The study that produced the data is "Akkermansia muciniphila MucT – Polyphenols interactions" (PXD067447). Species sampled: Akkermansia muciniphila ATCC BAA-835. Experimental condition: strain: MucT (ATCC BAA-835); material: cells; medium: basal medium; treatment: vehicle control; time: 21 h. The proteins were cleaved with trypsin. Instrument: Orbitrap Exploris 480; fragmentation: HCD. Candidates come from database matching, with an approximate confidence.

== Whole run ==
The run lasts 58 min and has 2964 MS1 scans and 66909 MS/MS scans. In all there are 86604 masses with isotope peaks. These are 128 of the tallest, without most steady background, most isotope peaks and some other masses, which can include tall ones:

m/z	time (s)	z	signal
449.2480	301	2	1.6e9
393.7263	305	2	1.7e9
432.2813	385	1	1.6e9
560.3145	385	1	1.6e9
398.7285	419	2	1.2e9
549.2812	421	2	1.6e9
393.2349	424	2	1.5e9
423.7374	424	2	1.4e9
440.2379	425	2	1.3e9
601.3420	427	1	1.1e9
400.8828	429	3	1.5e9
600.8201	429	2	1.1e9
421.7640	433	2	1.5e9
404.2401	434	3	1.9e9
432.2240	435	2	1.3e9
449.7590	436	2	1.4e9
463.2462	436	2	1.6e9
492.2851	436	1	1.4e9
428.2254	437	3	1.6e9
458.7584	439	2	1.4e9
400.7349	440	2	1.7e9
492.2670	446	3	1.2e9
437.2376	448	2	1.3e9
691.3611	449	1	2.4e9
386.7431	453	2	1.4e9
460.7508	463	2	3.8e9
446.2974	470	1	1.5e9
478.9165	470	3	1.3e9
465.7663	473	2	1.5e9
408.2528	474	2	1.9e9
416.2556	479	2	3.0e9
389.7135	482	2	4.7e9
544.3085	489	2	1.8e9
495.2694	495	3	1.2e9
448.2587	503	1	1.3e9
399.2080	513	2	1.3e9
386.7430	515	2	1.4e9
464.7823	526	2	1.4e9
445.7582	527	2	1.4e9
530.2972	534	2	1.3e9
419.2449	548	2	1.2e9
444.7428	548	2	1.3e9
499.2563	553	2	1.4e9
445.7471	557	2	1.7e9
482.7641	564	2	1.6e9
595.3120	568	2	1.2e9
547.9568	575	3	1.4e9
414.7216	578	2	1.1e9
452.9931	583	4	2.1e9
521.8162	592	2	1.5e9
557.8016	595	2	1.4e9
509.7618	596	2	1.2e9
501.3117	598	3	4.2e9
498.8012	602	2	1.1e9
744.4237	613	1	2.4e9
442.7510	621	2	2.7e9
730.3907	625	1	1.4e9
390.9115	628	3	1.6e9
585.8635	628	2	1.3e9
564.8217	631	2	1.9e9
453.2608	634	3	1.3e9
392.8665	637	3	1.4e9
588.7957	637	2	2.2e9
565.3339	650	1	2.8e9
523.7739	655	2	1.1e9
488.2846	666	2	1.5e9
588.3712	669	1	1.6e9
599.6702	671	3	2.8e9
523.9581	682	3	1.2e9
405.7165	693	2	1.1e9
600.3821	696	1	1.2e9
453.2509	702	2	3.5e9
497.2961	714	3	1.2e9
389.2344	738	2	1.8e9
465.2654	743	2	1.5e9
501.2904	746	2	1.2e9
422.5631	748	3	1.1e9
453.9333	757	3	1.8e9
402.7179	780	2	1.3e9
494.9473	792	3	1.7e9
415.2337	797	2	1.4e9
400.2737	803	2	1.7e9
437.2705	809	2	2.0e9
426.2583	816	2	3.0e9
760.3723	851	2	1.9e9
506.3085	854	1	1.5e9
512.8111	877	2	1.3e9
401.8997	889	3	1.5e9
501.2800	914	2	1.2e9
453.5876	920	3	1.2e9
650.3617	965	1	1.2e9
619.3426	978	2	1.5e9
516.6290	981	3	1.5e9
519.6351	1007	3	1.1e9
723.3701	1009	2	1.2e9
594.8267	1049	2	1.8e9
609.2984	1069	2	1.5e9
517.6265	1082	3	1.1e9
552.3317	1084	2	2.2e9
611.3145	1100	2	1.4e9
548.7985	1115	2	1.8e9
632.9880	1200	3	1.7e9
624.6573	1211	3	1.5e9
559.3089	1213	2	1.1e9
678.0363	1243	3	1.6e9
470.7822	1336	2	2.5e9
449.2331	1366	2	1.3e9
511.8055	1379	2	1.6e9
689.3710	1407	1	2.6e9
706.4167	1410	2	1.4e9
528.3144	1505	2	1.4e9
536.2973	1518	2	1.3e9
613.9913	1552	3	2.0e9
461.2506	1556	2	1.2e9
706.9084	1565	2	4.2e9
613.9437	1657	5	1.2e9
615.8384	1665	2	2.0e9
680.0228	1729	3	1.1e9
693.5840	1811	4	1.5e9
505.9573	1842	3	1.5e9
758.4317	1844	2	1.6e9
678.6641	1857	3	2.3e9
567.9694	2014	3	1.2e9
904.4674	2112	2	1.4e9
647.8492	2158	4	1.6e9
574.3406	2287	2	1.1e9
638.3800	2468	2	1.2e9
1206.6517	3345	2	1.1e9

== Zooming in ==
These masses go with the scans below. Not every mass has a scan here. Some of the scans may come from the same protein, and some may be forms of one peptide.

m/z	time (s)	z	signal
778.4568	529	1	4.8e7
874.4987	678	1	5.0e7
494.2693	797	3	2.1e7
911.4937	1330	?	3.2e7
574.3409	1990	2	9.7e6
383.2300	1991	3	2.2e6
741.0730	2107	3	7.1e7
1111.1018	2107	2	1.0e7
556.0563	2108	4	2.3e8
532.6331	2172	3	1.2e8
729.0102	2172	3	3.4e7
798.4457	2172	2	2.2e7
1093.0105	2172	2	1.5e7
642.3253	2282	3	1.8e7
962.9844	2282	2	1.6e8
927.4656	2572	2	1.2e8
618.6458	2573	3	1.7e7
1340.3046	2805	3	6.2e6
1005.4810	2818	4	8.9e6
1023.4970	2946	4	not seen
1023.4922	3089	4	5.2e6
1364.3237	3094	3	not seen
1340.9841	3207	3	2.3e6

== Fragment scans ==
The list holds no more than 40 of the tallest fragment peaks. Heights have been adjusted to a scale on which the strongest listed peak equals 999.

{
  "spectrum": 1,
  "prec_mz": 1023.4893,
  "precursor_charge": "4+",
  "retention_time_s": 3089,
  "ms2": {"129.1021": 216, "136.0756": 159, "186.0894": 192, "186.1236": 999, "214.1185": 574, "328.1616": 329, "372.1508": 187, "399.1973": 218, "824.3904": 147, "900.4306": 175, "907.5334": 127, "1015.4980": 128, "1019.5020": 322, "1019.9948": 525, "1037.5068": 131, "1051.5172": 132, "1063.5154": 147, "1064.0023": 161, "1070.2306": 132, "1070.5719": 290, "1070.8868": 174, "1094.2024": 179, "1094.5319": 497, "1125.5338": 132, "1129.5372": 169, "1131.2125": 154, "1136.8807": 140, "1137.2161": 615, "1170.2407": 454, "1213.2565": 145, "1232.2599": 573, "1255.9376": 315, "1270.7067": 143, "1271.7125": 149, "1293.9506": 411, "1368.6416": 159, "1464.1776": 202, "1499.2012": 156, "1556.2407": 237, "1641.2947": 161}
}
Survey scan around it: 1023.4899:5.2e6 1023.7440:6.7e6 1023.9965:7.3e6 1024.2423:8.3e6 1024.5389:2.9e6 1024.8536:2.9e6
Sequences that fit:
- NVNAGEVQGLLAQCYFKMSPPAFEKGMENLTSC(pam)VTSR	35%
Source protein: Tetratricopeptide TPR_2 repeat protein (Amuc_0544, B2UP12), if the peptide is right
What each peak is: 824.3904 = y7, 1051.5172 = y9, 1368.6416 = y12, 1019.5020 = y18^2, 214.1185 = b2, 328.1616 = b3, 399.1973 = b4, 186.1236 = a2, 372.1508 = int NAGE, 136.0756 = Imm-Y, 1019.9948 = y18^2 isotope

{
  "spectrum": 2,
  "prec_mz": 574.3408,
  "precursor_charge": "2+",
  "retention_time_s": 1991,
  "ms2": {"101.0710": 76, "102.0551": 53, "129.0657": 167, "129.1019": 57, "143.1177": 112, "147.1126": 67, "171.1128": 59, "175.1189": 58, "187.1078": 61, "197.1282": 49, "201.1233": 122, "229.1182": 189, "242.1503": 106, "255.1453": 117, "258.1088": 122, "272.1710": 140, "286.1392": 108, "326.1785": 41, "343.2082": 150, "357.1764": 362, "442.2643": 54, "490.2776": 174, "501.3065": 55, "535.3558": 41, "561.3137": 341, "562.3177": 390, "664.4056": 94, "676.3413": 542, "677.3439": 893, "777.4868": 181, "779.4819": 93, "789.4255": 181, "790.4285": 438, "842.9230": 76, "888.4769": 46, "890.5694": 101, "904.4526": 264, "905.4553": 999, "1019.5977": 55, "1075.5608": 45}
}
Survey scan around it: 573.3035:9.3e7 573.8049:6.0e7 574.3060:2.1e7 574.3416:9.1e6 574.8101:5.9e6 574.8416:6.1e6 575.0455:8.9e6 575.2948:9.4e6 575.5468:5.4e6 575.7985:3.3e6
Sequences that fit:
- GAELLEKFLK	90%
Source protein: Tetratricopeptide TPR_2 repeat protein (Amuc_0544, B2UP12)
What each peak is: 147.1126 = y1, 535.3558 = y4, 664.4056 = y5, 777.4868 = y6, 890.5694 = y7, 1019.5977 = y8, 129.0657 = b2, 258.1088 = b3, 888.4769 = b8, 129.1019 = y1-H2O, 501.3065 = y8-H2O^2, 101.0710 = a2, 102.0551 = Imm-E
Another precursor seems to contribute: AGIDIDAFAPR (2+), giving 175.1189 = y1, 242.1503 = b3, 272.1710 = y2, 343.2082 = y3, 357.1764 = b4, 490.2776 = y4, 561.3137 = y5, 676.3413 = y6, 789.4255 = y7, 904.4526 = y8

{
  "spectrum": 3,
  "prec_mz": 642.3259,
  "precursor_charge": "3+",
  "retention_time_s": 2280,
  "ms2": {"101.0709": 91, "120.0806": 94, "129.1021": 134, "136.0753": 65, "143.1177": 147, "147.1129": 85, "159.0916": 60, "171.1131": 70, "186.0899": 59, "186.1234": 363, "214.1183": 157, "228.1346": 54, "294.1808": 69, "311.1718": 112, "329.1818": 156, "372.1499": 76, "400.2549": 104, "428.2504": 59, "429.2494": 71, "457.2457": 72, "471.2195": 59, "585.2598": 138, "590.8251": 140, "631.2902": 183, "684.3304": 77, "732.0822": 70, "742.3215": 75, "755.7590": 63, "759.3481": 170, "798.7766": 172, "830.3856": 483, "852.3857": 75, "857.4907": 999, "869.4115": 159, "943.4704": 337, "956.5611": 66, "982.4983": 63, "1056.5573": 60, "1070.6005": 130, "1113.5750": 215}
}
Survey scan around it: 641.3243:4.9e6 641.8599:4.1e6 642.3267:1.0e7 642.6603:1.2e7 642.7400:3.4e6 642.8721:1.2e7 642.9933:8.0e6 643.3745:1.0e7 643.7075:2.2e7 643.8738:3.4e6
Sequences that fit:
- NVNAGEVQGLLAQC(pam)YFK	90%
Source protein: Tetratricopeptide TPR_2 repeat protein (Amuc_0544, B2UP12)
What each peak is: 147.1129 = y1, 294.1808 = y2, 457.2457 = y3, 631.2902 = y4, 759.3481 = y5, 830.3856 = y6, 943.4704 = y7, 1056.5573 = y8, 1113.5750 = y9, 214.1183 = b2, 585.2598 = b6, 684.3304 = b7, 869.4115 = b9, 982.4983 = b10, 129.1021 = y1-H2O, 742.3215 = y5-NH3, 852.3857 = b9-NH3, 186.1234 = a2, 143.1177 = int GL-CO, 171.1131 = int GL, 228.1346 = int VQ, 372.1499 = int NAGE, 101.0709 = Imm-Q, 120.0806 = Imm-F, 136.0753 = Imm-Y

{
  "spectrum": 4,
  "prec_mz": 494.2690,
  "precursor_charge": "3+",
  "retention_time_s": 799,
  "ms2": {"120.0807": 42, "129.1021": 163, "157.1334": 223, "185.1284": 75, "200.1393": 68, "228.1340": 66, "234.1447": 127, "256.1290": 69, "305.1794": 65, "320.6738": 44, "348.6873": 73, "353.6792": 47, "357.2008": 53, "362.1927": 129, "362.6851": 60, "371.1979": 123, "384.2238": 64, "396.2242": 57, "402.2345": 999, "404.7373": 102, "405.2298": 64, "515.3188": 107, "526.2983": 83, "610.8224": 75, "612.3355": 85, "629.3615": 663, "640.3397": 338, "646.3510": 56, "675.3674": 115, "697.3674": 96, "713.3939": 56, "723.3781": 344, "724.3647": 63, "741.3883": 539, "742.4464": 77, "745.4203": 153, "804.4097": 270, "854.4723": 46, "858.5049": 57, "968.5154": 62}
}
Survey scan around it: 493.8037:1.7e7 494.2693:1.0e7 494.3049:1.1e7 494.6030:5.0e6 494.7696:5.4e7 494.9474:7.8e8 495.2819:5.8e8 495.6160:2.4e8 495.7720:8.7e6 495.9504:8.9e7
Sequences that fit:
- FLKEYRSDPVAR	60%
Source protein: Tetratricopeptide TPR_2 repeat protein (Amuc_0544, B2UP12), if the peptide is right
What each peak is: 610.8224 = y10^2, 120.0807 = Imm-F

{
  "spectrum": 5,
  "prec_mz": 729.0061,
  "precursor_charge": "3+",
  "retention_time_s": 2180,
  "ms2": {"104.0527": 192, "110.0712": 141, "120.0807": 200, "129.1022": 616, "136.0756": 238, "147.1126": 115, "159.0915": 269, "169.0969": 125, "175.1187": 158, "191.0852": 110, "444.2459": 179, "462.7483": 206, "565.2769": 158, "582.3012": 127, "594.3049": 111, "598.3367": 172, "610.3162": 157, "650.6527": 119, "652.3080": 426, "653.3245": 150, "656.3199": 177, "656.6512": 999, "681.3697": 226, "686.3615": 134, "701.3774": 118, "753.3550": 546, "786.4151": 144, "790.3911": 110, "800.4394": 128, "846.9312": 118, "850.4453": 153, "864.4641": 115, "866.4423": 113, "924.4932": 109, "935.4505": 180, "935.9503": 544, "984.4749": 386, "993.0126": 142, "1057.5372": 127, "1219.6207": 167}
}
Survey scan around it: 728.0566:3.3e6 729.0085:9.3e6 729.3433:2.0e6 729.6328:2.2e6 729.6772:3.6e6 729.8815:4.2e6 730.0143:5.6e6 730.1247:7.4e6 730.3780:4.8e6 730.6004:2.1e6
Sequences that fit:
- MSPPAFEKGMENLTSCVTSR	90%
Source protein: Tetratricopeptide TPR_2 repeat protein (Amuc_0544, B2UP12)
What each peak is: 175.1187 = y1, 565.2769 = y5, 652.3080 = y6, 753.3550 = y7, 866.4423 = y8, 935.4505 = y17^2, 656.3199 = y18^3, 191.0852 = a2, 104.0527 = Imm-M, 120.0807 = Imm-F

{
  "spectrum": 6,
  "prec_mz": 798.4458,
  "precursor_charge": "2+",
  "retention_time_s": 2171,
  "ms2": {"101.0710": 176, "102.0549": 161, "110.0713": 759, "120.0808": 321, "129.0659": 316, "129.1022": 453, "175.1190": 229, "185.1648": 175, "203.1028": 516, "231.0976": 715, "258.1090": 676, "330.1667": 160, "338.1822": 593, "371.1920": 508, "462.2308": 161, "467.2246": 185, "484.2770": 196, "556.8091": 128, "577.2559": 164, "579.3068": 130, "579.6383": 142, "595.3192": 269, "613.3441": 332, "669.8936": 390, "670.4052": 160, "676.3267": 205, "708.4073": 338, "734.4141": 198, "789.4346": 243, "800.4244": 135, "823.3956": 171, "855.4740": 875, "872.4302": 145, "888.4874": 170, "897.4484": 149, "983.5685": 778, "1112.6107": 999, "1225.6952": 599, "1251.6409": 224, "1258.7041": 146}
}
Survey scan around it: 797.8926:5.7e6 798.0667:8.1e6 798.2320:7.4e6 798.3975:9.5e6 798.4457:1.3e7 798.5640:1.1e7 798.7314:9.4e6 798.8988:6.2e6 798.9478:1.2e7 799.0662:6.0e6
Relative to scan 2, the neutral mass is about 448.21 Da heavier. Shared peaks include scan 2's b2, b3 and b8. Shifted by that mass: scan 2's y1 to 595.3192 (y4 here), y4 to 983.5685 (y7 here), y5 to 1112.6107 (y8 here), y6 to 1225.6952 (y9 here).
Sequences that fit:
- GAELLEKFLKEYR	99%
Source protein: Tetratricopeptide TPR_2 repeat protein (Amuc_0544, B2UP12)
What each peak is: 175.1190 = y1, 338.1822 = y2, 467.2246 = y3, 595.3192 = y4, 708.4073 = y5, 855.4740 = y6, 983.5685 = y7, 1112.6107 = y8, 556.8091 = y8^2, 1225.6952 = y9, 669.8936 = y10^2, 734.4141 = y11^2, 129.0659 = b2, 258.1090 = b3, 371.1920 = b4, 484.2770 = b5, 888.4874 = b8, 1258.7041 = b11, 101.0710 = a2, 789.4346 = precursor-H2O^2, 102.0549 = Imm-E, 120.0808 = Imm-F

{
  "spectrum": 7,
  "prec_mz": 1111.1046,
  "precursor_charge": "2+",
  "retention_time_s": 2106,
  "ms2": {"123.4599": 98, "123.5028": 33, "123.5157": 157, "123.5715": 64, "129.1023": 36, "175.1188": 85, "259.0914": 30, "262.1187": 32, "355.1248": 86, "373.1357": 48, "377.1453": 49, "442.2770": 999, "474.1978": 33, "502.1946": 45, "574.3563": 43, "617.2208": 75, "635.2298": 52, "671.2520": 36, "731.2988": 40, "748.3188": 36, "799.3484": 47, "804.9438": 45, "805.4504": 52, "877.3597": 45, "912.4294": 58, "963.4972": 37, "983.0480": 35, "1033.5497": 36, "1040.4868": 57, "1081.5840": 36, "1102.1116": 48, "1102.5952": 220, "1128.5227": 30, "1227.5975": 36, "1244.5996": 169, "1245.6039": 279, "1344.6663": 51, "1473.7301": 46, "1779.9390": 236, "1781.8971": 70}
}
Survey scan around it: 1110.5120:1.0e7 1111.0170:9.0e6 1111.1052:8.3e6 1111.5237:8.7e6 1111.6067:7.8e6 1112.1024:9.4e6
Sequences that fit:
- GAELLEKFLKEYRSDPVAR	60%
Source protein: Tetratricopeptide TPR_2 repeat protein (Amuc_0544, B2UP12), if the peptide is right
What each peak is: 175.1188 = y1, 442.2770 = y4, 963.4972 = y8, 804.9438 = y13^2, 1779.9390 = b15, 1102.1116 = precursor-H2O^2, 1102.5952 = precursor-NH3^2, 805.4504 = y13^2 isotope

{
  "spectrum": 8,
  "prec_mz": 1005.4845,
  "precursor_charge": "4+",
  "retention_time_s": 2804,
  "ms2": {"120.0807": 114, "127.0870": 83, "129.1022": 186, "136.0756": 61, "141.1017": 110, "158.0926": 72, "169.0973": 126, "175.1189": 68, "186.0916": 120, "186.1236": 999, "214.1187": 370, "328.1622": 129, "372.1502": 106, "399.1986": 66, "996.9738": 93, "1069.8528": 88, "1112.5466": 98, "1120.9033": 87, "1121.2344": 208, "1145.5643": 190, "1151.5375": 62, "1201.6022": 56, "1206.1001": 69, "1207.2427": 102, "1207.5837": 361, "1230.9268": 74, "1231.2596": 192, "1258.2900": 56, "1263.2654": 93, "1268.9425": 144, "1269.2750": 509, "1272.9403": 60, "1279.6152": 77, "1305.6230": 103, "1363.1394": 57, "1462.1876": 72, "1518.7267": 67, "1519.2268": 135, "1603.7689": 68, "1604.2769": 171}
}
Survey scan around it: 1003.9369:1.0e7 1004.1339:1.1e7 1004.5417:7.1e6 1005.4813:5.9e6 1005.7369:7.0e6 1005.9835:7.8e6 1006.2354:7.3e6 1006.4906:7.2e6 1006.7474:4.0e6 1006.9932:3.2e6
Sequences that fit: no peptide assigned

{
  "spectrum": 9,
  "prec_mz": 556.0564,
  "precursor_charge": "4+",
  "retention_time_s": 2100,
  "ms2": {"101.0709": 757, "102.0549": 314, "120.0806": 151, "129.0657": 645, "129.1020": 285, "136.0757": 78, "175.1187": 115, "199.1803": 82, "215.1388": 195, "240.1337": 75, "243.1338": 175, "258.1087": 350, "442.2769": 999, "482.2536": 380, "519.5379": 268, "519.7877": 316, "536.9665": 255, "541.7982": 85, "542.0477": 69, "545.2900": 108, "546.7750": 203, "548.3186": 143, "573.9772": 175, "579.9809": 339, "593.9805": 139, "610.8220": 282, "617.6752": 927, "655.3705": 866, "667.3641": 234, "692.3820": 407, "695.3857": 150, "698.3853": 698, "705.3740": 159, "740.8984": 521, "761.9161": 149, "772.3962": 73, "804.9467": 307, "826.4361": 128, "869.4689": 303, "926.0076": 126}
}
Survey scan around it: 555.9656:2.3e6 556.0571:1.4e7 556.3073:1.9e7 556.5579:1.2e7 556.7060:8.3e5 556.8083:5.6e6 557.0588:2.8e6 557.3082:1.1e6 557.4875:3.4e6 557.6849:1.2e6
Relative to scan 6, this peptide measures about 625.32 Da heavier. The peaks in common include that scan's b2, b3 and y1. Shifted by that mass, divided by the ion's charge: scan 6's y8^2 to 869.4689 (y14^2 here).
Sequences that fit:
- GAELLEKFLKEYRSDPVAR	99%
Source protein: Tetratricopeptide TPR_2 repeat protein (Amuc_0544, B2UP12)
What each peak is: 175.1187 = y1, 442.2769 = y4, 482.2536 = y8^2, 546.7750 = y9^2, 610.8220 = y10^2, 667.3641 = y11^2, 740.8984 = y12^2, 804.9467 = y13^2, 536.9665 = y13^3, 869.4689 = y14^2, 579.9809 = y14^3, 926.0076 = y15^2, 617.6752 = y15^3, 655.3705 = y16^3, 698.3853 = y17^3, 541.7982 = y18^4, 129.0657 = b2, 258.1087 = b3, 593.9805 = b15^3, 101.0709 = a2, 215.1388 = int EL-CO, 243.1338 = int EL, 102.0549 = Imm-E, 120.0806 = Imm-F, 136.0757 = Imm-Y, 542.0477 = y18^4 isotope

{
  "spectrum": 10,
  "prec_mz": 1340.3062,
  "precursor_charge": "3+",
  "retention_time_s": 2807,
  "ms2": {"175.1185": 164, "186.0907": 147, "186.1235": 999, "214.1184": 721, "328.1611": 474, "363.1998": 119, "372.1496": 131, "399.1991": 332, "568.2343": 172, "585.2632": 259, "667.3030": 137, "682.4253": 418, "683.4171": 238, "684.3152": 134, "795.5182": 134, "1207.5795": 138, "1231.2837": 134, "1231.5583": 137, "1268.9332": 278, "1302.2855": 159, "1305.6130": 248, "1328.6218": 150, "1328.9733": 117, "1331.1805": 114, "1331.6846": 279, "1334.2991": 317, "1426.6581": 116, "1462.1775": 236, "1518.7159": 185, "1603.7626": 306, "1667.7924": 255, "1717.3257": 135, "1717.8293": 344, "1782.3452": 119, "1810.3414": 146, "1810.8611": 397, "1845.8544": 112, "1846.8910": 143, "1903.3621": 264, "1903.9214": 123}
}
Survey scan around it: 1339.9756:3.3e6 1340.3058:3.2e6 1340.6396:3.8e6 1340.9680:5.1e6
Sequences that fit:
- NVNAGEVQGLLAQCYFKMSPPAFEKGM(ox)EN(-nh3)LTSCVTSR	15%
- NVNAGEVQGLLAQCYFKM(ox)SPPAFEKGMEN(-nh3)LTSCVTSR	10%
- NVNAGEVQ(-nh3)GLLAQCYFKM(ox)SPPAFEKGMENLTSCVTSR	5%
- NVNAGEVQGLLAQ(-nh3)CYFKM(ox)SPPAFEKGMENLTSCVTSR	5%
Source protein: Tetratricopeptide TPR_2 repeat protein (Amuc_0544, B2UP12), if the peptide is right
What each peak is (top candidate): 175.1185 = y1, 363.1998 = y3, 1717.8293 = y31^2, 1782.3452 = y32^2, 1810.8611 = y33^2, 1903.3621 = y35^2, 1302.2855 = y36^3, 214.1184 = b2, 328.1611 = b3, 399.1991 = b4, 585.2632 = b6, 568.2343 = b6-NH3, 667.3030 = b7-NH3, 186.1235 = a2, 1334.2991 = precursor-H2O^3, 372.1496 = int NAGE

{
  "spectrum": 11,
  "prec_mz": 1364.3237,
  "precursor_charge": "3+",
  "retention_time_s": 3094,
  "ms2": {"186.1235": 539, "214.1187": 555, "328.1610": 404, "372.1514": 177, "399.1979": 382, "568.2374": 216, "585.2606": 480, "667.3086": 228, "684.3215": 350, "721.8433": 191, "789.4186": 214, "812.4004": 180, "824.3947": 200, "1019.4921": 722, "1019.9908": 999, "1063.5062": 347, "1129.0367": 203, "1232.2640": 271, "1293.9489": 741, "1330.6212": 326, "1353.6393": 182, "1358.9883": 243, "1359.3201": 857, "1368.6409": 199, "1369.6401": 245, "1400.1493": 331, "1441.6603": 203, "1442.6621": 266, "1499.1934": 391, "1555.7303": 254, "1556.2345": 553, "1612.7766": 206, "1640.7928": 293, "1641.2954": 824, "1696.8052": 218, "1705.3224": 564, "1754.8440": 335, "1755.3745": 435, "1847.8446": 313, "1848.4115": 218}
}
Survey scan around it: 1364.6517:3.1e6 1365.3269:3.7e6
Sequences that fit:
- NVNAGEVQGLLAQCYFKMSPPAFEKGMENLTSC(pam)VTSR	35%
Source protein: Tetratricopeptide TPR_2 repeat protein (Amuc_0544, B2UP12), if the peptide is right
What each peak is: 824.3947 = y7, 1368.6409 = y12, 1019.4921 = y18^2, 214.1187 = b2, 328.1610 = b3, 399.1979 = b4, 585.2606 = b6, 684.3215 = b7, 812.4004 = b8, 1754.8440 = y15-H2O, 568.2374 = b6-NH3, 667.3086 = b7-NH3, 1353.6393 = b25-NH3^2, 186.1235 = a2, 372.1514 = int NAGE, 1019.9908 = y18^2 isotope, 1369.6401 = y12 isotope

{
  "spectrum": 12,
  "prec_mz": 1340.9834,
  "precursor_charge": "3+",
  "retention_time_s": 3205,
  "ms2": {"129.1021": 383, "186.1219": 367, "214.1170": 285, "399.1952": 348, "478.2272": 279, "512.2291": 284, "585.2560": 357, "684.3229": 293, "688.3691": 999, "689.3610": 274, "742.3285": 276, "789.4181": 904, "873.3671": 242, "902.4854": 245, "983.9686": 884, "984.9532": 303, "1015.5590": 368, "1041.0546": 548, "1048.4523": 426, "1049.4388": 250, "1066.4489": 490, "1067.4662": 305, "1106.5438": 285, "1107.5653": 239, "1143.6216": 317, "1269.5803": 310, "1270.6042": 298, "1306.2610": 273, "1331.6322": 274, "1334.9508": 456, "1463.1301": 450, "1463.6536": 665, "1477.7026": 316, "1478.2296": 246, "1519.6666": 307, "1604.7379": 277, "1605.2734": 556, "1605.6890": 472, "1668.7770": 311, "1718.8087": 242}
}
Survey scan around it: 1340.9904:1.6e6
Sequences that fit:
- NVNAGEVQGLLAQCYFKMSPPAFEKGMENLTSCVTSR picked at isotope +1	55%
Source protein: Tetratricopeptide TPR_2 repeat protein (Amuc_0544, B2UP12), if the peptide is right
What each peak is: 1604.7379 = y29^2, 1668.7770 = y30^2, 214.1170 = b2, 399.1952 = b4, 585.2560 = b6, 684.3229 = b7, 983.9686 = b18^2, 186.1219 = a2, 1334.9508 = precursor-NH3^3

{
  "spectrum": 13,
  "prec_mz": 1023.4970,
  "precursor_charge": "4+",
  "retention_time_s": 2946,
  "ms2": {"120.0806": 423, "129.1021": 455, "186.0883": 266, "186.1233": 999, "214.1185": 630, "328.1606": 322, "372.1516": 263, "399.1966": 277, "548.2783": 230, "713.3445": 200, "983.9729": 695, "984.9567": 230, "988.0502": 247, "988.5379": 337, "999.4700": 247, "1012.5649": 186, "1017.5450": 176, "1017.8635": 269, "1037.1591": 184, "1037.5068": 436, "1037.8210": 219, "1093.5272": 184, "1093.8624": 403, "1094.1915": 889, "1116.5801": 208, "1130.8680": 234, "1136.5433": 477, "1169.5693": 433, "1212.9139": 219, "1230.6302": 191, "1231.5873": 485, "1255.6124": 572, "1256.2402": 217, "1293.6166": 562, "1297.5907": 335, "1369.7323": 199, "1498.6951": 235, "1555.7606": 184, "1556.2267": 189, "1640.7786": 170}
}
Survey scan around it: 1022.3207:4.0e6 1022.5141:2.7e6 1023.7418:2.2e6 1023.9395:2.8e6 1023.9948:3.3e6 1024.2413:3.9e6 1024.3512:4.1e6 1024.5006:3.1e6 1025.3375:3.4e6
Sequences that fit:
- NVNAGEVQGLLAQC(pam)YFKMSPPAFEKGMENLTSCVTSR	35%
Source protein: Tetratricopeptide TPR_2 repeat protein (Amuc_0544, B2UP12), if the peptide is right
What each peak is: 1297.5907 = y12, 713.3445 = y13^2, 983.9729 = y18^2, 1498.6951 = y26^2, 999.4700 = y26^3, 1037.1591 = y27^3, 1093.8624 = y29^3, 1136.5433 = y30^3, 1169.5693 = y31^3, 1231.5873 = y33^3, 214.1185 = b2, 328.1606 = b3, 399.1966 = b4, 1556.2267 = b28^2, 1037.8210 = b28^3, 186.1233 = a2, 186.0883 = int NA, 372.1516 = int NAGE, 120.0806 = Imm-F, 1094.1915 = y29^3 isotope

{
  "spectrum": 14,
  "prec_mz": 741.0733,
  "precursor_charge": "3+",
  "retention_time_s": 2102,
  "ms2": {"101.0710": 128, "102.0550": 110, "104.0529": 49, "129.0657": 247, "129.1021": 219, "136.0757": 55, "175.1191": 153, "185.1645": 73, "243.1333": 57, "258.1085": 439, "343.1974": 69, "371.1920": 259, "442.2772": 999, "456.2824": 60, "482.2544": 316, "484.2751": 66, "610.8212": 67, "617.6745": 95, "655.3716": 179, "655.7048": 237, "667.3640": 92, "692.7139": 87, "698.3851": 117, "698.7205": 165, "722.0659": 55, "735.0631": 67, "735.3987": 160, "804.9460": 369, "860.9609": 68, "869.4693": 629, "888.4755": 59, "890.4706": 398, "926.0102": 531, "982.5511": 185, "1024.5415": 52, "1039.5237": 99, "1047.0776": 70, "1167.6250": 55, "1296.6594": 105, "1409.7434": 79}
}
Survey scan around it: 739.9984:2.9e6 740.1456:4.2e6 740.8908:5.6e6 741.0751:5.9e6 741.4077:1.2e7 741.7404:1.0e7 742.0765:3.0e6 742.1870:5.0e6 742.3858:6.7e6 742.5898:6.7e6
The same neutral mass as scan 9, at another charge and at about the same time. The peaks in common include that scan's y8^2, y10^2, y11^2, y13^2, y14^2, y15^2, y16^3 and y17^3.
Sequences that fit:
- GAELLEKFLKEYRSDPVAR	99%
Source protein: Tetratricopeptide TPR_2 repeat protein (Amuc_0544, B2UP12)
What each peak is: 175.1191 = y1, 442.2772 = y4, 482.2544 = y8^2, 610.8212 = y10^2, 667.3640 = y11^2, 804.9460 = y13^2, 869.4693 = y14^2, 926.0102 = y15^2, 982.5511 = y16^2, 655.3716 = y16^3, 1047.0776 = y17^2, 698.3851 = y17^3, 722.0659 = y18^3, 129.0657 = b2, 258.1085 = b3, 371.1920 = b4, 484.2751 = b5, 888.4755 = b8, 890.4706 = b15^2, 860.9609 = y14-NH3^2, 101.0710 = a2, 343.1974 = a4, 456.2824 = a5, 735.0631 = precursor-H2O^3, 735.3987 = precursor-NH3^3, 243.1333 = int EL, 102.0550 = Imm-E, 136.0757 = Imm-Y, 655.7048 = y16^3 isotope, 698.7205 = y17^3 isotope

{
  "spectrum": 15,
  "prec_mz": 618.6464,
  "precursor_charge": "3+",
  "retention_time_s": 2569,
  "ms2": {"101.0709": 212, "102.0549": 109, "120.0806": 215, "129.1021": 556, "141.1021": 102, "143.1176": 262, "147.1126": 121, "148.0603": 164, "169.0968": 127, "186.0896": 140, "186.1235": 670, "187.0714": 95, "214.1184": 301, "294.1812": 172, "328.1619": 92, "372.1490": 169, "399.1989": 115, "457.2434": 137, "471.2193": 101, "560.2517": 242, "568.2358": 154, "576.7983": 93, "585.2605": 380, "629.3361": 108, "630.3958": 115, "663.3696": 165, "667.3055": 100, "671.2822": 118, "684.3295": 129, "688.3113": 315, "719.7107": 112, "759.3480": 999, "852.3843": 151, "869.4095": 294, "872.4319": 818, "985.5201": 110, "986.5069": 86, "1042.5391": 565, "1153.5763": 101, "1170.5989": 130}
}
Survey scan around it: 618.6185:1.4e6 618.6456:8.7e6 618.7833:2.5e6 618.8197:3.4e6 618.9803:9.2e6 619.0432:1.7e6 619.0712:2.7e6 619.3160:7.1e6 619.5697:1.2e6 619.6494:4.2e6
Compared with scan 3, the neutral mass is about 71.04 Da lighter. The peaks in common include scan 3's b2, b6, b7, b9, y1, y2 and y3. Moved by the same mass: scan 3's y4 to 560.2517, y5 to 688.3113, y6 to 759.3480, y7 to 872.4319, y8 to 985.5201.
Sequences that fit:
- NVNAGEVQGLLAQCYFK	99%
Source protein: Tetratricopeptide TPR_2 repeat protein (Amuc_0544, B2UP12)
What each peak is: 147.1126 = y1, 294.1812 = y2, 457.2434 = y3, 560.2517 = y4, 688.3113 = y5, 759.3480 = y6, 872.4319 = y7, 985.5201 = y8, 1042.5391 = y9, 1170.5989 = y10, 214.1184 = b2, 328.1619 = b3, 399.1989 = b4, 585.2605 = b6, 684.3295 = b7, 869.4095 = b9, 129.1021 = y1-H2O, 671.2822 = y5-NH3, 1153.5763 = y10-NH3, 568.2358 = b6-NH3, 667.3055 = b7-NH3, 852.3843 = b9-NH3, 186.1235 = a2, 187.0714 = int GE, 372.1490 = int NAGE, 101.0709 = Imm-Q, 102.0549 = Imm-E, 120.0806 = Imm-F

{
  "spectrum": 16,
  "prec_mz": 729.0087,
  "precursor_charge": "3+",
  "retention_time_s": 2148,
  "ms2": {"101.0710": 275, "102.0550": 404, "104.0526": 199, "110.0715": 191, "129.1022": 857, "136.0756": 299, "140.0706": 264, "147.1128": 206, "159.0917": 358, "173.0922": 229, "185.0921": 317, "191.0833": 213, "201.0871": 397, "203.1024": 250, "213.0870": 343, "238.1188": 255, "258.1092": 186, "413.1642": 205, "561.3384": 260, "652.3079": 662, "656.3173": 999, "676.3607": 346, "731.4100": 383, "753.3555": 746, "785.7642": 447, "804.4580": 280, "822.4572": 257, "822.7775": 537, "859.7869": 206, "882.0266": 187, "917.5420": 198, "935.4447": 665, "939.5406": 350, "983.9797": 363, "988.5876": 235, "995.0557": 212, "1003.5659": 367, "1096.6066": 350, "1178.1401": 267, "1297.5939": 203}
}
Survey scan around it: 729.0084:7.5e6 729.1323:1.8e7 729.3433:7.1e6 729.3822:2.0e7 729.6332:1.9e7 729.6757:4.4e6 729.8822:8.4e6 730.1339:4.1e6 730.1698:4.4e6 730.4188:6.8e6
Same precursor as scan 5. Recurring here: that scan's y6, y7, y17^2 and y18^3.
Sequences that fit:
- MSPPAFEKGMENLTSCVTSR	90%
Source protein: Tetratricopeptide TPR_2 repeat protein (Amuc_0544, B2UP12)
What each peak is: 652.3079 = y6, 753.3555 = y7, 1297.5939 = y12, 935.4447 = y17^2, 983.9797 = y18^2, 656.3173 = y18^3, 191.0833 = a2, 102.0550 = Imm-E, 104.0526 = Imm-M

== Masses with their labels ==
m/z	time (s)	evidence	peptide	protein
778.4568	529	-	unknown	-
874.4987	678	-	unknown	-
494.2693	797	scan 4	FLKEYRSDPVAR (uncertain)	Tetratricopeptide TPR_2 repeat protein (B2UP12), if the peptide is right
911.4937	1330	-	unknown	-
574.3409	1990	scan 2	GAELLEKFLK	Tetratricopeptide TPR_2 repeat protein (B2UP12)
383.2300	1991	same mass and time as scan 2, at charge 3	GAELLEKFLK	Tetratricopeptide TPR_2 repeat protein (B2UP12)
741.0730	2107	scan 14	GAELLEKFLKEYRSDPVAR	Tetratricopeptide TPR_2 repeat protein (B2UP12)
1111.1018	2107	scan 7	GAELLEKFLKEYRSDPVAR (uncertain)	Tetratricopeptide TPR_2 repeat protein (B2UP12), if the peptide is right
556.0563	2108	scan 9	GAELLEKFLKEYRSDPVAR	Tetratricopeptide TPR_2 repeat protein (B2UP12)
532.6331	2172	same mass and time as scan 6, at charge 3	GAELLEKFLKEYR	Tetratricopeptide TPR_2 repeat protein (B2UP12)
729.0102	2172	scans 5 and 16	MSPPAFEKGMENLTSCVTSR	Tetratricopeptide TPR_2 repeat protein (B2UP12)
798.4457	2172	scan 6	GAELLEKFLKEYR	Tetratricopeptide TPR_2 repeat protein (B2UP12)
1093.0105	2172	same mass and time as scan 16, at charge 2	MSPPAFEKGMENLTSCVTSR	Tetratricopeptide TPR_2 repeat protein (B2UP12)
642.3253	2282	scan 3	NVNAGEVQGLLAQC(pam)YFK	Tetratricopeptide TPR_2 repeat protein (B2UP12)
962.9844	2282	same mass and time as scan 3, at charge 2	NVNAGEVQGLLAQC(pam)YFK	Tetratricopeptide TPR_2 repeat protein (B2UP12)
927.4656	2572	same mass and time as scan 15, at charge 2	NVNAGEVQGLLAQCYFK	Tetratricopeptide TPR_2 repeat protein (B2UP12)
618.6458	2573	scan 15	NVNAGEVQGLLAQCYFK	Tetratricopeptide TPR_2 repeat protein (B2UP12)
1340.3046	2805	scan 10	NVNAGEVQGLLAQCYFKMSPPAFEKGM(ox)EN(-nh3)LTSCVTSR (only a guess)	Tetratricopeptide TPR_2 repeat protein (B2UP12), if the peptide is right
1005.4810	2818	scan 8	unknown	-
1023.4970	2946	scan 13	NVNAGEVQGLLAQC(pam)YFKMSPPAFEKGMENLTSCVTSR (only a guess)	Tetratricopeptide TPR_2 repeat protein (B2UP12), if the peptide is right
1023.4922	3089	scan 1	NVNAGEVQGLLAQCYFKMSPPAFEKGMENLTSC(pam)VTSR (only a guess)	Tetratricopeptide TPR_2 repeat protein (B2UP12), if the peptide is right
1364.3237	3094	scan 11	NVNAGEVQGLLAQCYFKMSPPAFEKGMENLTSC(pam)VTSR (only a guess)	Tetratricopeptide TPR_2 repeat protein (B2UP12), if the peptide is right
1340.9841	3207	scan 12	NVNAGEVQGLLAQCYFKMSPPAFEKGMENLTSCVTSR picked at isotope +1 (uncertain)	Tetratricopeptide TPR_2 repeat protein (B2UP12), if the peptide is right

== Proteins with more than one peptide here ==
- Scans 2, 3, 5, 6, 9, 14, 15 and 16: 5 peptides of Tetratricopeptide TPR_2 repeat protein (Amuc_0544, B2UP12). These scans cover residues 134-189 of its 1077 residues. Scans 1, 4, 7, 10, 11, 12 and 13 may belong here too.